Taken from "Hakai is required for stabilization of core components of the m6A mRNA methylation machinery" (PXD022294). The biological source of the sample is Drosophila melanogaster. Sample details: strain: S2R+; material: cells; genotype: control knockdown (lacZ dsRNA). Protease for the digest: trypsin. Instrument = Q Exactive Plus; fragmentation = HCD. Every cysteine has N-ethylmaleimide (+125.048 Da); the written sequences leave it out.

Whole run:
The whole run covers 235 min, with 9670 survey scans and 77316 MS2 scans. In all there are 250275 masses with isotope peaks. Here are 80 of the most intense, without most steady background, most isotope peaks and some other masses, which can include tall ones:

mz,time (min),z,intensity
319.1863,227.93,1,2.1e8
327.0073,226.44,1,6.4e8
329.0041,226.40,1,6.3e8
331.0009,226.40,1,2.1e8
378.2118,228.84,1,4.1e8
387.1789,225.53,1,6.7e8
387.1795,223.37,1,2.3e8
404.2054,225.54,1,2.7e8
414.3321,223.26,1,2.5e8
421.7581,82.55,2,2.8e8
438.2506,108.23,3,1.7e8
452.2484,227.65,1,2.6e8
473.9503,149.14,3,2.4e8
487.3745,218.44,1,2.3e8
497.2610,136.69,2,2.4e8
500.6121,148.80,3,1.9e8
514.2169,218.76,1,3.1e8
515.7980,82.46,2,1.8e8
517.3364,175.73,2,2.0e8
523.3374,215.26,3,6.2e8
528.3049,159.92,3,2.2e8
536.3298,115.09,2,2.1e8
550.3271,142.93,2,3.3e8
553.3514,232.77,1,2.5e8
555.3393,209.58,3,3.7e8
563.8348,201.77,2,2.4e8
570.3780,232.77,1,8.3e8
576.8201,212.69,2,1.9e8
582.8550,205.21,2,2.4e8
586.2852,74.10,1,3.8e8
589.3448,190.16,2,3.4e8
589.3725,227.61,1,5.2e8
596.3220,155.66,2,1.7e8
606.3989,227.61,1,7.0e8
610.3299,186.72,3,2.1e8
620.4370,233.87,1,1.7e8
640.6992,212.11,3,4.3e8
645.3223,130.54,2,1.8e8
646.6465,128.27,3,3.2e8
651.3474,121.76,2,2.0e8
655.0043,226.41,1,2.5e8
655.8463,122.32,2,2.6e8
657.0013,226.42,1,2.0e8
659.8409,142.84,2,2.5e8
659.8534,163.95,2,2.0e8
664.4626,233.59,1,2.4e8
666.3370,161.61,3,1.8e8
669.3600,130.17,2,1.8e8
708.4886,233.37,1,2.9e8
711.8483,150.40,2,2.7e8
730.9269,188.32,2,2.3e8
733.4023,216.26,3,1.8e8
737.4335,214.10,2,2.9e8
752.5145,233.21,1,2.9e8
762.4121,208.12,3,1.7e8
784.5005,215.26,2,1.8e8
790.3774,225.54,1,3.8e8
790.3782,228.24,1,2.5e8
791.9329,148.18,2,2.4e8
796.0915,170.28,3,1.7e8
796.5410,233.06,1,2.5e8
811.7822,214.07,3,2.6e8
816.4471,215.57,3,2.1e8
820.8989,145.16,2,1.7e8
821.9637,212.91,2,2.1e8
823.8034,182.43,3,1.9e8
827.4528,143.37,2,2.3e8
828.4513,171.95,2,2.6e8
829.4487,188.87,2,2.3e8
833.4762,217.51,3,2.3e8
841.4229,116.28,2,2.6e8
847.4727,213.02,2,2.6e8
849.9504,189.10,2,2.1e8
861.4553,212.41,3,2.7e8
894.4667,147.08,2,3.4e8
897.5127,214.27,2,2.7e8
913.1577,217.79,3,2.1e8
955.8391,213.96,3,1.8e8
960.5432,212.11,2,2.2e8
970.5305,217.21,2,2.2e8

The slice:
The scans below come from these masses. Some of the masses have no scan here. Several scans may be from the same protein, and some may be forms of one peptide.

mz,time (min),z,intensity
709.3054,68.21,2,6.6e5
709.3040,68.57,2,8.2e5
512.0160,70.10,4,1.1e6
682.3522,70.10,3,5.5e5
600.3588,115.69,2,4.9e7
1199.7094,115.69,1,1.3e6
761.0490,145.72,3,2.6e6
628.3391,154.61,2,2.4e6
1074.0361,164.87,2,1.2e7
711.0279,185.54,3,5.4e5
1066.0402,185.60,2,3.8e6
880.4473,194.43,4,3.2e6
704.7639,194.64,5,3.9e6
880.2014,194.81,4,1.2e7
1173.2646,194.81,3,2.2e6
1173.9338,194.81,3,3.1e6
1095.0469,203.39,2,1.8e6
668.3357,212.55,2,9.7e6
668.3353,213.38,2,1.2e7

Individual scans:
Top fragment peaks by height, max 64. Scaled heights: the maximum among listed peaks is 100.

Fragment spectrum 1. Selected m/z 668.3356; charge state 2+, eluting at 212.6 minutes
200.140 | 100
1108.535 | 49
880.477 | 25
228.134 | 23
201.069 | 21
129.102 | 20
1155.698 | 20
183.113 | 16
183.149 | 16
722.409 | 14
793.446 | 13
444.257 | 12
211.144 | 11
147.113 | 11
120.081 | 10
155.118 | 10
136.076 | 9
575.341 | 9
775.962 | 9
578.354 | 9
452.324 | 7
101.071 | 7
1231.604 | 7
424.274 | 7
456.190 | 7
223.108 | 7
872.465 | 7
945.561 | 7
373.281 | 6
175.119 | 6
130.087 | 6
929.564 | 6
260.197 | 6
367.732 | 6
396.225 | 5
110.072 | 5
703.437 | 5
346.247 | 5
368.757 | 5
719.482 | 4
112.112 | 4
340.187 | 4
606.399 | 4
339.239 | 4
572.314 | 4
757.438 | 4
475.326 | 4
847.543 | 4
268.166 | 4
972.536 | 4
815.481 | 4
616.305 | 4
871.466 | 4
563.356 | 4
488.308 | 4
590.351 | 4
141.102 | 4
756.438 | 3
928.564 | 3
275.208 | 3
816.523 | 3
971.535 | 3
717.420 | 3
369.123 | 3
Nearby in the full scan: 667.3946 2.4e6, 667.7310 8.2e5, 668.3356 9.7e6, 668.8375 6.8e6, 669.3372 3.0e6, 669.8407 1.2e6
Leading candidate: NLCSAFSDLLK
Est. probability: 99%
Could also be: -
Annotated peaks: imm F at 120.081; y1-H2O at 129.102; y1-NH3 at 130.087; y1 at 147.113; a2 at 200.140; b2 at 228.134; y2 at 260.197; y3 at 373.281; b3 at 456.190; y4 at 488.308; y5 at 575.341; y6 at 722.409; y7 at 793.446; y8 at 880.477; y9 at 1108.535

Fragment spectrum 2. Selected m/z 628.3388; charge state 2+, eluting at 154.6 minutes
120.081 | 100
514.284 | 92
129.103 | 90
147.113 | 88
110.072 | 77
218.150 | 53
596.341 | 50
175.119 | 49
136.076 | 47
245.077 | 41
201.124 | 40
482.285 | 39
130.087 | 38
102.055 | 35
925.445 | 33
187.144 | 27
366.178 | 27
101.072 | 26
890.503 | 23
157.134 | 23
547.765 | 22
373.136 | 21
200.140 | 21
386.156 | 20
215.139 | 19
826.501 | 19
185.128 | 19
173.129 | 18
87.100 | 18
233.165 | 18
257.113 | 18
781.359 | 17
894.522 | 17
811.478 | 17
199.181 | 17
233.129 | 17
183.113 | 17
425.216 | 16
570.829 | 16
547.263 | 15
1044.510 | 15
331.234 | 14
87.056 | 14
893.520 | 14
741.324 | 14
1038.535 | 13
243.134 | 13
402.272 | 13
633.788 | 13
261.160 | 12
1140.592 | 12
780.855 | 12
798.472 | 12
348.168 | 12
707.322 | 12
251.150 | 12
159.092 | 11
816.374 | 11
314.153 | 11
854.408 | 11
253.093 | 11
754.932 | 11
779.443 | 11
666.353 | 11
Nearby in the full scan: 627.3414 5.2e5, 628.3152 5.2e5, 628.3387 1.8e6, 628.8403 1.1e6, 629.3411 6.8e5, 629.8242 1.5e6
Leading candidate: DLHDM(ox)LLALAK
Est. probability: 99%
Could also be: -
Annotated peaks: imm H at 110.072; y1-H2O at 129.103; y1-NH3 at 130.087; y1 at 147.113; y2-H2O at 200.140; a2 at 201.124; y2 at 218.150; y3 at 331.234; b3-H2O at 348.168; b3 at 366.178; y4 at 402.272; y9-CH4SO²⁺ at 482.285; y9²⁺ at 514.284; y10²⁺ at 570.829; prec-CH4SO²⁺ at 596.341; b6 at 741.324; y8-CH4SO at 826.501; b7 at 854.408; y8 at 890.503; b8 at 925.445; b9 at 1038.535

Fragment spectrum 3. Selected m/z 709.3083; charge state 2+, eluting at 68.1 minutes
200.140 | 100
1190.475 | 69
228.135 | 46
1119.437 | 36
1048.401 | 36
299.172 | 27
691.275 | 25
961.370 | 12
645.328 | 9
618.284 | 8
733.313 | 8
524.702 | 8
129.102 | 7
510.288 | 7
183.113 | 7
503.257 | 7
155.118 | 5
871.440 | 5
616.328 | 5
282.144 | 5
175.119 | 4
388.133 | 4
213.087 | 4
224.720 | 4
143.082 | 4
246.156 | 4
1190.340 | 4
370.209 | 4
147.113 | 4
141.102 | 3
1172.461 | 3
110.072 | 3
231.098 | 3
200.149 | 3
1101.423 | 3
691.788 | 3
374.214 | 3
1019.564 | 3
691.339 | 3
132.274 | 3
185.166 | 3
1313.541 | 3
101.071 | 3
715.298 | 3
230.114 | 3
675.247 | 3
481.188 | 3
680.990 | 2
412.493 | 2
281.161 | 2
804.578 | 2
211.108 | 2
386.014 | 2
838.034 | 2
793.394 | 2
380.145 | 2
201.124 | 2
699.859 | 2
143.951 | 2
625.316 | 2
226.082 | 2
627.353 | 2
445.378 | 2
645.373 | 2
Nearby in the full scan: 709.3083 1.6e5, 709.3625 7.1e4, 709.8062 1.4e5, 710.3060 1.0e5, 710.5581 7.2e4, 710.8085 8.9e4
Leading candidate: NIAASCDDEQAR
Est. probability: 90%
Could also be: -
Annotated peaks: imm Q at 101.071; internal-AA at 143.082; y1 at 175.119; a2 at 200.140; b2-NH3 at 211.108; b2 at 228.135; internal-AAS at 230.114; y2 at 246.156; b3-H2O at 281.161; b3-NH3 at 282.144; b3 at 299.172; b4 at 370.209; y3 at 374.214; y7²⁺ at 481.188; y4 at 503.257; y8²⁺ at 524.702; y5 at 618.284; y6-H2O at 715.298; y6 at 733.313; y7 at 961.370; y8 at 1048.401; y9-H2O at 1101.423; y9 at 1119.437; b10 at 1172.461; y10 at 1190.475

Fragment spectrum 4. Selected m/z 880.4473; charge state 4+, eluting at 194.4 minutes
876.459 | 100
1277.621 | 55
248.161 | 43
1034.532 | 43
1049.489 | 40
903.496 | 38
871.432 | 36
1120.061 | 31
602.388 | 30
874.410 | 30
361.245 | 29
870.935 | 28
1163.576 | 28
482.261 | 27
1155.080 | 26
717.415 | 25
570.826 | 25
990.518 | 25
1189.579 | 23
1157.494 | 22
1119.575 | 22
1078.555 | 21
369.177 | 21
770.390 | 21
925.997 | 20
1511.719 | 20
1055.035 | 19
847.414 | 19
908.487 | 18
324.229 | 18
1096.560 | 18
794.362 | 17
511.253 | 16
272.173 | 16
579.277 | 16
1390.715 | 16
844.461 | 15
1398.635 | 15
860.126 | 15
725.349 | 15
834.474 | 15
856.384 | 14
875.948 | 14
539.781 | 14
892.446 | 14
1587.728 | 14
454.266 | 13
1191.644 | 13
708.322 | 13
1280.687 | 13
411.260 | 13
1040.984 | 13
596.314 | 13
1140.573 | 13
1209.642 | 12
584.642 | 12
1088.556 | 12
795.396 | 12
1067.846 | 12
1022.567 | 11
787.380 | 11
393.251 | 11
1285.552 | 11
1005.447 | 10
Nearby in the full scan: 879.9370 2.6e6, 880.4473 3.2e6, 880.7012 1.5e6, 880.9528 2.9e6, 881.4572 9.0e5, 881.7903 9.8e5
Leading candidate: VGEATTHVLSTIAEEEVPENRDLHDM(ox)LLALAK with an M+1 precursor
Est. probability: 90%
Could also be: -
Annotated peaks: b11-H2O²⁺ at 539.781; y10²⁺ at 570.826; y15³⁺ at 584.642; b12-H2O²⁺ at 596.314; y20³⁺ at 770.390; b8 at 795.396; y15-CH4SO²⁺ at 844.461; prec-NH3⁴⁺ at 875.948; y15²⁺ at 876.459; b9 at 908.487; y16²⁺ at 925.997; y17²⁺ at 990.518; y18²⁺ at 1055.035; b11-H2O at 1078.555; b11 at 1096.560; y19²⁺ at 1119.575; y20²⁺ at 1155.080; b22²⁺ at 1189.579; b12-H2O at 1191.644; b12 at 1209.642; b13 at 1280.687

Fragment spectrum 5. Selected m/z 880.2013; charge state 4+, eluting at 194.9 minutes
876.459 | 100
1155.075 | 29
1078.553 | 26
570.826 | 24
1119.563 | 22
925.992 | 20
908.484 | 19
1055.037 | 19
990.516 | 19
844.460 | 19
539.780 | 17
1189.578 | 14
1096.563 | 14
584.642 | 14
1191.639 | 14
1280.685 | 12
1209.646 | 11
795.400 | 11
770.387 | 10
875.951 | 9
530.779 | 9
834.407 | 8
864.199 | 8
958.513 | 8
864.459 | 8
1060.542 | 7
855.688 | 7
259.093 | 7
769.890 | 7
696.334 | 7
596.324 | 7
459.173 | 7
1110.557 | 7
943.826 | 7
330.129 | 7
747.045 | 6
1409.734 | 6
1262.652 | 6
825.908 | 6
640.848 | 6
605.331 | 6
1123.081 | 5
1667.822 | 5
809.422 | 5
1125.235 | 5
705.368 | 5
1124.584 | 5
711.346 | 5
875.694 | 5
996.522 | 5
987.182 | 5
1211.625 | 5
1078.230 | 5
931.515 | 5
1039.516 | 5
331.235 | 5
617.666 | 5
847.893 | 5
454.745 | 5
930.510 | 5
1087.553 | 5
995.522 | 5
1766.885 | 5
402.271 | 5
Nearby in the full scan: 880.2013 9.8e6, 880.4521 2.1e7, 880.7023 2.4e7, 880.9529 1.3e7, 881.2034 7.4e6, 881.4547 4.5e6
Relative to scan 2, this peptide measures about 2262.11 Da heavier. Recurring here: scan 2's y3, y4 and y10²⁺.
Leading candidate: VGEATTHVLSTIAEEEVPENRDLHDM(ox)LLALAK
Est. probability: 99%
Could also be: -
Annotated peaks: internal-EE at 259.093; internal-AEE at 330.129; y3 at 331.235; y4 at 402.271; b9²⁺ at 454.745; internal-AEEE at 459.173; b11-H2O²⁺ at 539.780; y10²⁺ at 570.826; y15³⁺ at 584.642; b12-H2O²⁺ at 596.324; b12²⁺ at 605.331; y16³⁺ at 617.666; b13²⁺ at 640.848; b7 at 696.334; b14²⁺ at 705.368; b15²⁺ at 769.890; y20³⁺ at 770.387; b8 at 795.400; b16²⁺ at 834.407; y15-CH4SO²⁺ at 844.460; prec-CH4SO⁴⁺ at 864.199; prec-H2O⁴⁺ at 875.694; prec-NH3⁴⁺ at 875.951; y15²⁺ at 876.459; b9 at 908.484; y16²⁺ at 925.992; y17-CH4SO²⁺ at 958.513; y26³⁺ at 987.182; y17²⁺ at 990.516; b10 at 995.522; b10+i at 996.522; b28³⁺ at 1039.516; y18²⁺ at 1055.037; y29³⁺ at 1078.230; b11-H2O at 1078.553; y19-CH4SO²⁺ at 1087.553; b11 at 1096.563; y19-H2O²⁺ at 1110.557; y19²⁺ at 1119.563; y20-CH4SO²⁺ at 1123.081; y20²⁺ at 1155.075; b22²⁺ at 1189.578; b12-H2O at 1191.639; b12 at 1209.646; y21²⁺ at 1211.625; b13 at 1280.685; b14 at 1409.734; b16 at 1667.822; b17 at 1766.885

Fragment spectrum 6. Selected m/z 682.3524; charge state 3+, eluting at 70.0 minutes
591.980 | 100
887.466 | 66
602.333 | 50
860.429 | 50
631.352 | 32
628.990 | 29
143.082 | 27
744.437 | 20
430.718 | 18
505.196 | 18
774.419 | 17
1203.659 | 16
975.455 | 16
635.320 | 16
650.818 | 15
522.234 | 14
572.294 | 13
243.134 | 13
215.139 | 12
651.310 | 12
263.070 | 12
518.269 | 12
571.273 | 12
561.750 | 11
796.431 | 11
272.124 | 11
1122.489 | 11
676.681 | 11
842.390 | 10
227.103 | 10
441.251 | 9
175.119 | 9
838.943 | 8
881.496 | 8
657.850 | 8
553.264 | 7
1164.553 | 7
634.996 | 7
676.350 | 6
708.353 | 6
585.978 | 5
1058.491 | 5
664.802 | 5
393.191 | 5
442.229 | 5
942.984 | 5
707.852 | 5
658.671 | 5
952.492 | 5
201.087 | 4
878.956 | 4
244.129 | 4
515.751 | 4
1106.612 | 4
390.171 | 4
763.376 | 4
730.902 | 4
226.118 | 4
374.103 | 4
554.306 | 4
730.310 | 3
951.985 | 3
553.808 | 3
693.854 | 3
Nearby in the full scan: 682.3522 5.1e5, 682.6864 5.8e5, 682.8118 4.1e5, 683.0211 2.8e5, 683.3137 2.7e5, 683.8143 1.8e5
Leading candidate: AAEPESKEPPQHLINAASR
Est. probability: 99%
Could also be: -
Annotated peaks: b2 at 143.082; y1 at 175.119; internal-AE at 201.087; internal-PQ at 226.118; internal-EP at 227.103; a3 at 244.129; b3 at 272.124; y8²⁺ at 441.251; internal-PESK at 442.229; y5 at 518.269; y10²⁺ at 553.808; y10²⁺+i at 554.306; internal-PESKE at 571.273; y16³⁺ at 591.980; y11²⁺ at 602.333; y6 at 631.352; y17³⁺ at 634.996; b12²⁺ at 651.310; y12-H2O²⁺ at 657.850; y18³⁺ at 658.671; prec-H2O³⁺ at 676.350; prec-NH3³⁺ at 676.681; b13²⁺ at 707.852; b13²⁺+i at 708.353; y13²⁺ at 730.902; y7 at 744.437; y14²⁺ at 774.419; y15²⁺ at 838.943; b8 at 842.390; y16-NH3²⁺ at 878.956; y8 at 881.496; y16²⁺ at 887.466; y17-H2O²⁺ at 942.984; y17²⁺ at 951.985; y17²⁺+i at 952.492; y10 at 1106.612; b11 at 1164.553; y11 at 1203.659
Probable co-eluting peptide: LEM(ox)DPQLEM(ox)AR, 2+, precursor 682.81. Ions: b2 at 243.134; b3 at 390.171; y3 at 393.191; b4 at 505.196; y4 at 522.234; y5 at 635.320; b6 at 730.310; y6 at 763.376; y7 at 860.429; y8 at 975.455; y9 at 1122.489

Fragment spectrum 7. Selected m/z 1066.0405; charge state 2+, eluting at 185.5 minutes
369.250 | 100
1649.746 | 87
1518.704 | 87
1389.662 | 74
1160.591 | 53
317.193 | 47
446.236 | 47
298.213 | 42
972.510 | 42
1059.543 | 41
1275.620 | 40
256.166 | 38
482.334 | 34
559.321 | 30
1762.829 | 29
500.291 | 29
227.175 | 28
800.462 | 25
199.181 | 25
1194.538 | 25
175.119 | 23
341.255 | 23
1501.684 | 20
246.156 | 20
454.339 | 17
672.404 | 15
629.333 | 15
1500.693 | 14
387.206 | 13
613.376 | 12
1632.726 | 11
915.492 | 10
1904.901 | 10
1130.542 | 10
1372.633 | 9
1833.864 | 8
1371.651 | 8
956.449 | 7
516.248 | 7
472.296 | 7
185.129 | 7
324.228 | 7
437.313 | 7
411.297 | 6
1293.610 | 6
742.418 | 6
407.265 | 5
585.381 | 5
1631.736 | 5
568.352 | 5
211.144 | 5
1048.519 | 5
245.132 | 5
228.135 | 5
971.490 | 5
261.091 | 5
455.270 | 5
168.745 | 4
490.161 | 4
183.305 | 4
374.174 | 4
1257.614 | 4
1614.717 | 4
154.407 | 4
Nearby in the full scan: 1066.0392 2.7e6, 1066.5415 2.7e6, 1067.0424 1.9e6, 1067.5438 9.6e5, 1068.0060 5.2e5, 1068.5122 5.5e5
Leading candidate: LIAALMENDTSGDQLLEAAR
Est. probability: 99%
Could also be: -
Annotated peaks: y1 at 175.119; internal-IA at 185.129; a2 at 199.181; b2 at 227.175; internal-LM at 245.132; y2 at 246.156; internal-IAA at 256.166; internal-ME at 261.091; b3 at 298.213; y3 at 317.193; a4 at 341.255; b4 at 369.250; internal-LME at 374.174; internal-AALM at 387.206; y4 at 446.236; a5 at 454.339; b5 at 482.334; internal-MEND at 490.161; y5 at 559.321; a6 at 585.381; b6 at 613.376; y6 at 672.404; b7 at 742.418; y7 at 800.462; y8 at 915.492; b9 at 971.490; y9 at 972.510; y10 at 1059.543; y11 at 1160.591; y12-H2O at 1257.614; y12 at 1275.620; y13-H2O at 1371.651; y13-NH3 at 1372.633; y13 at 1389.662; y14-H2O at 1500.693; y14-NH3 at 1501.684; y14 at 1518.704; y15-H2O at 1631.736; y15-NH3 at 1632.726; y15 at 1649.746; y16 at 1762.829; y17 at 1833.864; y18 at 1904.901

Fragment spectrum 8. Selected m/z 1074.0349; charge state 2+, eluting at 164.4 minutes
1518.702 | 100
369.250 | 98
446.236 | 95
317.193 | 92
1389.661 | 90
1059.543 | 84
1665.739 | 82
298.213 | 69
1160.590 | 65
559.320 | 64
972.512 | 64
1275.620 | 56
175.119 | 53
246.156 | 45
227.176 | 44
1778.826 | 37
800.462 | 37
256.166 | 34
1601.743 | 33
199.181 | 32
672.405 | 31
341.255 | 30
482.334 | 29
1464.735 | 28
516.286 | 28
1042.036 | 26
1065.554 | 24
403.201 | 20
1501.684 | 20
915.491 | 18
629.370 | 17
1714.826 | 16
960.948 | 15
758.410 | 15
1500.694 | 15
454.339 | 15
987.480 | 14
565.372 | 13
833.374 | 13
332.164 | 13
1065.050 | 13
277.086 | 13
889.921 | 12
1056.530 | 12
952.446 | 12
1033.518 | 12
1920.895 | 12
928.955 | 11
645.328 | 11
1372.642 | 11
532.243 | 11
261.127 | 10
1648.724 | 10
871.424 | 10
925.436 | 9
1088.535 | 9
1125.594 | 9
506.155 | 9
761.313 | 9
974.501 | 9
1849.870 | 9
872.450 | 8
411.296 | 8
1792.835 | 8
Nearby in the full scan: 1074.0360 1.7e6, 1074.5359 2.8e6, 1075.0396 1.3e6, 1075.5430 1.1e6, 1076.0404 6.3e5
Relative to scan 7, the neutral mass is about 15.99 Da heavier. The peaks in common include scan 7's y7, y8, y9, y10, y11, y12, y13 and y14. Moved by the same mass: that scan's b6 to 629.370, b7 to 758.410, b9 to 987.480, y15 to 1665.739, y16 to 1778.826.
Leading candidate: LIAALM(ox)ENDTSGDQLLEAAR
Est. probability: 99%
Could also be: -
Annotated peaks: y1 at 175.119; a2 at 199.181; b2 at 227.176; y2 at 246.156; internal-IAA at 256.166; internal-LM(ox) at 261.127; internal-M(ox)E at 277.086; b3 at 298.213; y3 at 317.193; internal-ALM(ox) at 332.164; a4 at 341.255; b4 at 369.250; internal-AALM(ox) at 403.201; y4 at 446.236; a5 at 454.339; b5 at 482.334; internal-M(ox)END at 506.155; y5 at 559.320; b6-CH4SO at 565.372; b6 at 629.370; y6 at 672.405; b7 at 758.410; y7 at 800.462; y15²⁺ at 833.374; b8 at 872.450; y16²⁺ at 889.921; y8 at 915.491; y17²⁺ at 925.436; y18-CH4SO²⁺ at 928.955; y18-NH3²⁺ at 952.446; y18²⁺ at 960.948; y9 at 972.512; b9 at 987.480; prec-CH4SO²⁺ at 1042.036; y10 at 1059.543; b10 at 1088.535; y11 at 1160.590; y12 at 1275.620; y13-NH3 at 1372.642; y13 at 1389.661; y14-H2O at 1500.694; y14-NH3 at 1501.684; y14 at 1518.702; y15-CH4SO at 1601.743; y15-NH3 at 1648.724; y15 at 1665.739; y16-CH4SO at 1714.826; y16 at 1778.826; y17 at 1849.870; y18 at 1920.895

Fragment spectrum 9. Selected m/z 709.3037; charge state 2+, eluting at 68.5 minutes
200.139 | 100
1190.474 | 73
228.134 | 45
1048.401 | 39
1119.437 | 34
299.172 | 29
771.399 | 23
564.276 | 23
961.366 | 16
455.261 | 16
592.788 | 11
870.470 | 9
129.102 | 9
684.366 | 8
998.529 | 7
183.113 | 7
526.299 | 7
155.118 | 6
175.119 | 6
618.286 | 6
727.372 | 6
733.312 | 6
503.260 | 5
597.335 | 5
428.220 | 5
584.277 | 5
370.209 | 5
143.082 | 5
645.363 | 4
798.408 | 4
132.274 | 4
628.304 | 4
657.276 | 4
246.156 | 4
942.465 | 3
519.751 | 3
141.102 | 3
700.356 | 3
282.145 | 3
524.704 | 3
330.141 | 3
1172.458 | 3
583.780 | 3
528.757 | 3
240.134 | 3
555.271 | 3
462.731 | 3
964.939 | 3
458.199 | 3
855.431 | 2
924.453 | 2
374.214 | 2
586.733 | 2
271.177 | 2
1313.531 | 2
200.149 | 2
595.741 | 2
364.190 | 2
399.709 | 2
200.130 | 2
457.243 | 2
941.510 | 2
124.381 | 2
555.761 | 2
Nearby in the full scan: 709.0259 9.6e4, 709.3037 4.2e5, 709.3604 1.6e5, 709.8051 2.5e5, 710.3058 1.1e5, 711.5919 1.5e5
The same precursor as scan 3 and at about the same time. Shared peaks include scan 3's y4, y5, y6, y7, y8, y8²⁺, y9 and y10.
Leading candidate: NIAASCDDEQAR
Est. probability: 99%
Could also be: -
Annotated peaks: internal-AA at 143.082; y1 at 175.119; a2 at 200.139; b2 at 228.134; y2 at 246.156; a3 at 271.177; b3-NH3 at 282.145; b3 at 299.172; b4 at 370.209; y3 at 374.214; b5 at 457.243; y4 at 503.260; y8²⁺ at 524.704; y10-H2O²⁺ at 586.733; y10²⁺ at 595.741; y5 at 618.286; y6 at 733.312; y7 at 961.366; y8 at 1048.401; y9 at 1119.437; b10 at 1172.458; y10 at 1190.474

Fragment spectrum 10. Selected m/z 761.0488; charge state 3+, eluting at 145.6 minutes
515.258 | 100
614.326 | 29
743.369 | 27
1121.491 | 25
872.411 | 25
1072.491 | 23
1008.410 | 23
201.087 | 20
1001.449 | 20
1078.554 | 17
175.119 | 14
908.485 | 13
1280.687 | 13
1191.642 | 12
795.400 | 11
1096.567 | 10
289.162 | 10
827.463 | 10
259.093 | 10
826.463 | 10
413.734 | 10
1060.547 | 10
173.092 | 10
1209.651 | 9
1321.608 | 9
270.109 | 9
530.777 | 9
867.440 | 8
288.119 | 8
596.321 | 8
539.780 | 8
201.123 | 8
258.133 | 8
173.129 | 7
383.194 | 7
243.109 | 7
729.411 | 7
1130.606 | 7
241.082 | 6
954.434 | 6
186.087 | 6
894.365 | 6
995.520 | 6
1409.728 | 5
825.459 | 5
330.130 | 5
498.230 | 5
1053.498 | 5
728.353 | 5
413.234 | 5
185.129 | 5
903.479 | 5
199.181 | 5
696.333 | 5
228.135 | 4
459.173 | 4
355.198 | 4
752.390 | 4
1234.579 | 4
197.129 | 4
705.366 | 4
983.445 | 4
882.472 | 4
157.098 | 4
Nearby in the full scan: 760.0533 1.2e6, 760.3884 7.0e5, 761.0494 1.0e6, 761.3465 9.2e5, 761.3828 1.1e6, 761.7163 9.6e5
Relative to scan 5, the neutral mass is about 1236.65 Da lighter. Shared peaks include scan 5's b8, b9, b10, b11, b12, b13, b14 and b14²⁺. Shifted by that mass, divided by the ion's charge: that scan's y15²⁺ to 258.133 (y4²⁺ here).
Leading candidate: VGEATTHVLSTIAEEEVPENR
Est. probability: 99%
Could also be: -
Annotated peaks: b2 at 157.098; internal-AT at 173.092; internal-LS-CO at 173.129; y1 at 175.119; internal-IA at 185.129; internal-VP at 197.129; internal-EA at 201.087; internal-LS at 201.123; internal-EE-H2O at 241.082; y4²⁺ at 258.133; internal-EE at 259.093; y2 at 289.162; internal-AEE at 330.130; internal-AEEE at 459.173; y4-NH3 at 498.230; y4 at 515.258; b11-H2O²⁺ at 539.780; y5-H2O at 596.321; y5 at 614.326; b7 at 696.333; b14²⁺ at 705.366; y6 at 743.369; b8 at 795.400; y7 at 872.411; b9 at 908.485; y8-H2O at 983.445; b10 at 995.520; y8 at 1001.449; y9 at 1072.491; b11-H2O at 1078.554; b11 at 1096.567; b12-H2O at 1191.642; b12 at 1209.651; b13 at 1280.687; b14 at 1409.728

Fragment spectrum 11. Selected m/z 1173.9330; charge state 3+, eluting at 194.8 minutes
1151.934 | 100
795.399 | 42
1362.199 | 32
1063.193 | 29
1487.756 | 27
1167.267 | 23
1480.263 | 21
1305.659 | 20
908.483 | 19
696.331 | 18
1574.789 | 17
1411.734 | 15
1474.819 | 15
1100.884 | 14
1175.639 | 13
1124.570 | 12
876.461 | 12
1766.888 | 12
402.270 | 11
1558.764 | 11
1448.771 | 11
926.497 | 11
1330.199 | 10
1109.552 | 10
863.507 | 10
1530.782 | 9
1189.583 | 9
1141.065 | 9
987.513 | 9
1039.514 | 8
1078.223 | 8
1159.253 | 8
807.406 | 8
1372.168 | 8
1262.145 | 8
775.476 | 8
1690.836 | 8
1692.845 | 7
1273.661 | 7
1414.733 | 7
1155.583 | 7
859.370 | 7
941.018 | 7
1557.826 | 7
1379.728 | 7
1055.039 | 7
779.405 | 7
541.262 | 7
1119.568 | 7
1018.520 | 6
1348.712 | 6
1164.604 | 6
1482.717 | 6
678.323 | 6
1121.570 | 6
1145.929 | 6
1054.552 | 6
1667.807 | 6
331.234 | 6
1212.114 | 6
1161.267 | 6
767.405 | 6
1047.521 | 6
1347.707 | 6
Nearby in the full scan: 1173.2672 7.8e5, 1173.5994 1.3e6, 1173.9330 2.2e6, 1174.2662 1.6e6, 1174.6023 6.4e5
Leading candidate: VGEATTHVLSTIAEEEVPENRDLHDM(ox)LLALAK with an M+2 precursor
Est. probability: 90%
Could also be: -
Annotated peaks: y3 at 331.234; y4 at 402.270; b6-H2O at 541.262; b7-H2O at 678.323; b7 at 696.331; a8 at 767.405; y7 at 775.476; b8 at 795.399; y15²⁺ at 876.461; b9 at 908.483; y18²⁺ at 1055.039; y29³⁺ at 1078.223; y19²⁺ at 1119.568; prec-CH4SO³⁺ at 1151.934; prec-H2O³⁺ at 1167.267; b22²⁺ at 1189.583; y22²⁺ at 1262.145; y23-CH4SO²⁺ at 1273.661; y23²⁺ at 1305.659; y24-CH4SO²⁺ at 1330.199; y24²⁺ at 1362.199; b25²⁺ at 1372.168; y25-CH4SO²⁺ at 1379.728; y25²⁺ at 1411.734; y26²⁺ at 1480.263; y27²⁺ at 1530.782; b28²⁺ at 1558.764; b16 at 1667.807; b17 at 1766.888

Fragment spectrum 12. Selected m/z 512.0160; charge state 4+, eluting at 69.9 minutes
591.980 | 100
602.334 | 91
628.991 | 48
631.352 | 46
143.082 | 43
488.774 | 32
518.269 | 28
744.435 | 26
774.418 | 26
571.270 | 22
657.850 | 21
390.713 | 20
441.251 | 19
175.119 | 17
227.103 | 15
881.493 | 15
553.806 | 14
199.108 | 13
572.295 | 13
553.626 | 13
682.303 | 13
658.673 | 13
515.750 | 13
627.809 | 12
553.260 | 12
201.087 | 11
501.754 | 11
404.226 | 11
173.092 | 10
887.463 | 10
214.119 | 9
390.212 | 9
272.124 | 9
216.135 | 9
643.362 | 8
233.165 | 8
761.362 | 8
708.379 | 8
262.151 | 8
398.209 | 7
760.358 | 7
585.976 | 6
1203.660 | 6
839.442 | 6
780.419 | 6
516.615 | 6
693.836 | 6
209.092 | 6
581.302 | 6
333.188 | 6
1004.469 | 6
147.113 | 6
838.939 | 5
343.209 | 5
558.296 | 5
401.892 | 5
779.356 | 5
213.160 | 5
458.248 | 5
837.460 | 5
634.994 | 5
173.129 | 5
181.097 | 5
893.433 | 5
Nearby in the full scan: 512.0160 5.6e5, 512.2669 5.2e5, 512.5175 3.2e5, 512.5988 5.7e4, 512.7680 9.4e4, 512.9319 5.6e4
Same neutral mass as scan 6, at another charge and at about the same time. Recurring here: that scan's y11, y11²⁺, y14²⁺, y15²⁺, y16²⁺, y16³⁺, y17³⁺ and y18³⁺.
Leading candidate: AAEPESKEPPQHLINAASR
Est. probability: 99%
Could also be: -
Annotated peaks: b2 at 143.082; internal-AE-CO at 173.092; y1 at 175.119; internal-EP-CO at 199.108; internal-AE at 201.087; internal-EP-H2O at 209.092; internal-SK at 216.135; internal-EP at 227.103; y2 at 262.151; b3 at 272.124; y3 at 333.188; y11³⁺ at 401.892; y4 at 404.226; y8²⁺ at 441.251; y14³⁺ at 516.615; y5 at 518.269; y10²⁺ at 553.806; internal-PESKE at 571.270; y16³⁺ at 591.980; y11²⁺ at 602.334; y6 at 631.352; y17³⁺ at 634.994; y12-H2O²⁺ at 657.850; y18³⁺ at 658.673; y7 at 744.435; y14²⁺ at 774.418; y15²⁺ at 838.939; y15²⁺+i at 839.442; y8 at 881.493; y16²⁺ at 887.463; y11 at 1203.660

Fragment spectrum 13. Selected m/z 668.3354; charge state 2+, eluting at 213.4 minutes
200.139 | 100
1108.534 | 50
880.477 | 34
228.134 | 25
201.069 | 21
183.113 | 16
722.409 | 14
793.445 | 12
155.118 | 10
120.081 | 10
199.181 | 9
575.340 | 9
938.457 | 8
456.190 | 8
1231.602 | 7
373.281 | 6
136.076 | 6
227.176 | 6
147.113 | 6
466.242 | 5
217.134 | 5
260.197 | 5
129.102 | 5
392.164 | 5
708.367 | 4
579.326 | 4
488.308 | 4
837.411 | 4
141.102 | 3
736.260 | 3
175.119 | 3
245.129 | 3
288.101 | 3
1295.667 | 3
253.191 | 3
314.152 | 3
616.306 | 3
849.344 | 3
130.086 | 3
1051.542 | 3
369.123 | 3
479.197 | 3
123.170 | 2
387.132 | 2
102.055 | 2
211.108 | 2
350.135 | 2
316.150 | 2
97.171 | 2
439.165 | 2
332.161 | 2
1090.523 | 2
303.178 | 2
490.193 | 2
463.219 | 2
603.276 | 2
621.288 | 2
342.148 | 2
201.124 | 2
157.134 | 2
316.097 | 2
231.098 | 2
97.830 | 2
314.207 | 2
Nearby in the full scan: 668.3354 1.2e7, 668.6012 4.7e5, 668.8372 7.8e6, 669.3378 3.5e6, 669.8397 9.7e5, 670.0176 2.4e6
Same precursor as scan 1. Shared peaks include scan 1's y2, y3, y4, y5, y6, y7, y8 and y9.
Leading candidate: NLCSAFSDLLK
Est. probability: 99%
Could also be: -
Annotated peaks: imm F at 120.081; y1-H2O at 129.102; y1-NH3 at 130.086; y1 at 147.113; a2 at 200.139; b2-NH3 at 211.108; b2 at 228.134; y2 at 260.197; internal-CS-CO at 288.101; internal-LC-CO at 314.152; internal-CS at 316.097; internal-SDL at 316.150; internal-LC at 342.148; internal-FSD at 350.135; internal-CSA-H2O at 369.123; y3 at 373.281; internal-CSA at 387.132; b3-NH3 at 439.165; b3 at 456.190; internal-FSDL at 463.219; y4 at 488.308; y5 at 575.340; y6 at 722.409; y7 at 793.445; y8 at 880.477; y9-H2O at 1090.523; y9 at 1108.534
Probable co-eluting peptide: LLSPFM(ox)PFITEELYQR, 3+, precursor 667.35. Ions: y1 at 175.119; b2 at 227.176; y2 at 303.178; b3 at 314.207; y3 at 466.242; y4 at 579.326; y5 at 708.367; y6 at 837.411; y7 at 938.457; y8 at 1051.542; y10 at 1295.667

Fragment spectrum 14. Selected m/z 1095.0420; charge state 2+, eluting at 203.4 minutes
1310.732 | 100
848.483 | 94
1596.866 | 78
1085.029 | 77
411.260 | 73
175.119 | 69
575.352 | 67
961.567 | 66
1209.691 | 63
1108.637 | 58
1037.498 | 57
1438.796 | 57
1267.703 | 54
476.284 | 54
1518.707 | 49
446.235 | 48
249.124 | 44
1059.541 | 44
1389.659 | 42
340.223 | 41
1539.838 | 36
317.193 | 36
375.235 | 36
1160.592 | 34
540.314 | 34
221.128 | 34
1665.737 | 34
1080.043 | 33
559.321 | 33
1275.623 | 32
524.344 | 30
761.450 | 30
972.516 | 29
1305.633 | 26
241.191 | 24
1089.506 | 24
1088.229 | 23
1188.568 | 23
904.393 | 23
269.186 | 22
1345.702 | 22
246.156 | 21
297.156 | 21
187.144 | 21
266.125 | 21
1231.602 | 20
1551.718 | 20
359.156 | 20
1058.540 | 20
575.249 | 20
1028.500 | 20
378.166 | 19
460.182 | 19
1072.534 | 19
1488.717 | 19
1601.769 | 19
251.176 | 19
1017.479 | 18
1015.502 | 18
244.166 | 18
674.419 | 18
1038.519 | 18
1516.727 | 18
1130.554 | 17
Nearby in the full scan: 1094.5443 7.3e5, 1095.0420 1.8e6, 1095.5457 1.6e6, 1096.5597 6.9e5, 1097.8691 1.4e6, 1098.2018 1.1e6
Relative to scan 8, the neutral mass is about 42.01 Da heavier. The peaks in common include scan 8's y5, y9, y10, y11, y12, y13, y14 and y15. Moved by the same mass: that scan's b2 to 269.186, b3 to 340.223, b4 to 411.260, b5 to 524.344.
Leading candidate: (ac)-LIAALM(ox)ENDTSGDQLLEAAR
Est. probability: 80%
Could also be: -
Annotated peaks: y1 at 175.119; a2 at 241.191; y2 at 246.156; b2-H2O at 251.176; b2 at 269.186; y3 at 317.193; b3 at 340.223; b4 at 411.260; y4 at 446.235; b5 at 524.344; y5 at 559.321; y9 at 972.516; y10 at 1059.541; y11 at 1160.592; y12 at 1275.623; y13 at 1389.659; y14 at 1518.707; y15 at 1665.737

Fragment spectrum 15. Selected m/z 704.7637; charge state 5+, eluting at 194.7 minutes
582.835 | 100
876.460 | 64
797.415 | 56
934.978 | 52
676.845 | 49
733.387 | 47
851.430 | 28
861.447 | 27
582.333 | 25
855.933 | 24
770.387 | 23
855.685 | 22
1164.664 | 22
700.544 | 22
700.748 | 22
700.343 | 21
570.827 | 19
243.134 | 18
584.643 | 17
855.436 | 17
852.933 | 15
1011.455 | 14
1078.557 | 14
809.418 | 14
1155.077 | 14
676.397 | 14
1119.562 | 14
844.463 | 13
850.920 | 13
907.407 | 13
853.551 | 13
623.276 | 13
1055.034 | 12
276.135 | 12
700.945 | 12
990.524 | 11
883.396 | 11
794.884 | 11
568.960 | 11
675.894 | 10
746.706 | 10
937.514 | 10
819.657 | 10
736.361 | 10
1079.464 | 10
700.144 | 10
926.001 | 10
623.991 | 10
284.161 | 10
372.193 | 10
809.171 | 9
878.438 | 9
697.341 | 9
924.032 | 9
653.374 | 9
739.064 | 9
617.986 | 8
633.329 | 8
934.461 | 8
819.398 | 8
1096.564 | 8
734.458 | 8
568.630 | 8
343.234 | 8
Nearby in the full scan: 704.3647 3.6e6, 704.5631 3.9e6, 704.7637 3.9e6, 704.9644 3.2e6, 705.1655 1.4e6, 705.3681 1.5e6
Leading candidate: VGEATTHVLSTIAEEEVPENRDLHDM(ox)LLALAK with an M+2 precursor
Est. probability: 90%
Could also be: -
Annotated peaks: y10²⁺ at 570.827; y15³⁺ at 584.643; y19³⁺ at 746.706; y20³⁺ at 770.387; y15-CH4SO²⁺ at 844.463; y15²⁺ at 876.460; y16²⁺ at 926.001; y17²⁺ at 990.524; y18²⁺ at 1055.034; b11-H2O at 1078.557; b11 at 1096.564; y19²⁺ at 1119.562; y20²⁺ at 1155.077

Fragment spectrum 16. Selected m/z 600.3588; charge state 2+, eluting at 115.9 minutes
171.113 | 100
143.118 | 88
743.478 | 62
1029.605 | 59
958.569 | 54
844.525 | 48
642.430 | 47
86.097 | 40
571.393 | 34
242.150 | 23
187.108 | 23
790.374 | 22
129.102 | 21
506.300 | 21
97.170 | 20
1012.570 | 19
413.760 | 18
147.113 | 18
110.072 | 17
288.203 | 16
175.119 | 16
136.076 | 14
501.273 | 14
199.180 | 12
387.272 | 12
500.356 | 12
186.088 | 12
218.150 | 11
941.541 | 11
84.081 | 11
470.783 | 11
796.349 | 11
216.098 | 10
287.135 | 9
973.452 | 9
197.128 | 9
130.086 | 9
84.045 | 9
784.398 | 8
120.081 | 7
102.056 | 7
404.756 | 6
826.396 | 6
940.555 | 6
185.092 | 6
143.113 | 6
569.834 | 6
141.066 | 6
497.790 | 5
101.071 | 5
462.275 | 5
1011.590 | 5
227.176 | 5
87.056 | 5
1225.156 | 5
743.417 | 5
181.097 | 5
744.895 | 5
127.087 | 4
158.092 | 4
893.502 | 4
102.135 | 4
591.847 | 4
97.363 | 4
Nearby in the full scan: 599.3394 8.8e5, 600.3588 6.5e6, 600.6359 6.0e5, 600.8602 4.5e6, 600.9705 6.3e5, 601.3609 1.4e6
Leading candidate: AVANTTAALVLR
Est. probability: 99%
Could also be: -
Annotated peaks: imm L/I at 86.097; imm N at 87.056; a2 at 143.118; y1-NH3 at 158.092; b2 at 171.113; y1 at 175.119; internal-AN at 186.088; internal-NT at 216.098; b3 at 242.150; internal-ANT at 287.135; y2 at 288.203; y3 at 387.272; y8-H2O²⁺ at 413.760; y9-H2O²⁺ at 470.783; y4 at 500.356; y10-H2O²⁺ at 506.300; y5 at 571.393; prec-NH3²⁺ at 591.847; y6 at 642.430; y7 at 743.478; y8 at 844.525; y9-H2O at 940.555; y9-NH3 at 941.541; y9 at 958.569; y10-H2O at 1011.590; y10-NH3 at 1012.570; y10 at 1029.605

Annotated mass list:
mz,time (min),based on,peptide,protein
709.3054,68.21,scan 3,NIAASCDDEQAR,rhea
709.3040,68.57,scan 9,NIAASCDDEQAR,rhea
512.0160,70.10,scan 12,AAEPESKEPPQHLINAASR,rhea
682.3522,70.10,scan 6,AAEPESKEPPQHLINAASR,rhea
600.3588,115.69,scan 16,AVANTTAALVLR,rhea
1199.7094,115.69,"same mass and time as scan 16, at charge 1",AVANTTAALVLR,rhea
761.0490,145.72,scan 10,VGEATTHVLSTIAEEEVPENR,rhea
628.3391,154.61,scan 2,DLHDM(ox)LLALAK,rhea
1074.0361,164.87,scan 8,LIAALM(ox)ENDTSGDQLLEAAR,rhea
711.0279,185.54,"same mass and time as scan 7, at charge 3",LIAALMENDTSGDQLLEAAR,rhea
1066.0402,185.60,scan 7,LIAALMENDTSGDQLLEAAR,rhea
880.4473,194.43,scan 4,VGEATTHVLSTIAEEEVPENRDLHDM(ox)LLALAK with an M+1 precursor,rhea
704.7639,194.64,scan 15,VGEATTHVLSTIAEEEVPENRDLHDM(ox)LLALAK with an M+2 precursor,rhea
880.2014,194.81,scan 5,VGEATTHVLSTIAEEEVPENRDLHDM(ox)LLALAK,rhea
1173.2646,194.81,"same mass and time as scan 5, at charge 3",VGEATTHVLSTIAEEEVPENRDLHDM(ox)LLALAK,rhea
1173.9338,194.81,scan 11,VGEATTHVLSTIAEEEVPENRDLHDM(ox)LLALAK with an M+2 precursor,rhea
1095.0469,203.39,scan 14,(ac)-LIAALM(ox)ENDTSGDQLLEAAR (uncertain),"rhea, if the peptide is right"
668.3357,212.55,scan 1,NLCSAFSDLLK,rhea
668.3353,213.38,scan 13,NLCSAFSDLLK,rhea

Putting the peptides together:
- Scans 1, 2, 3, 4, 5, 6, 7, 8, 9, 10, 11, 12, 13, 15 and 16: 8 peptides of Rhea, isoform B (rhea, Q9VSL8). These scans cover residues 610-703 and 706-717 of its 2836 residues. Scan 14 may belong here too.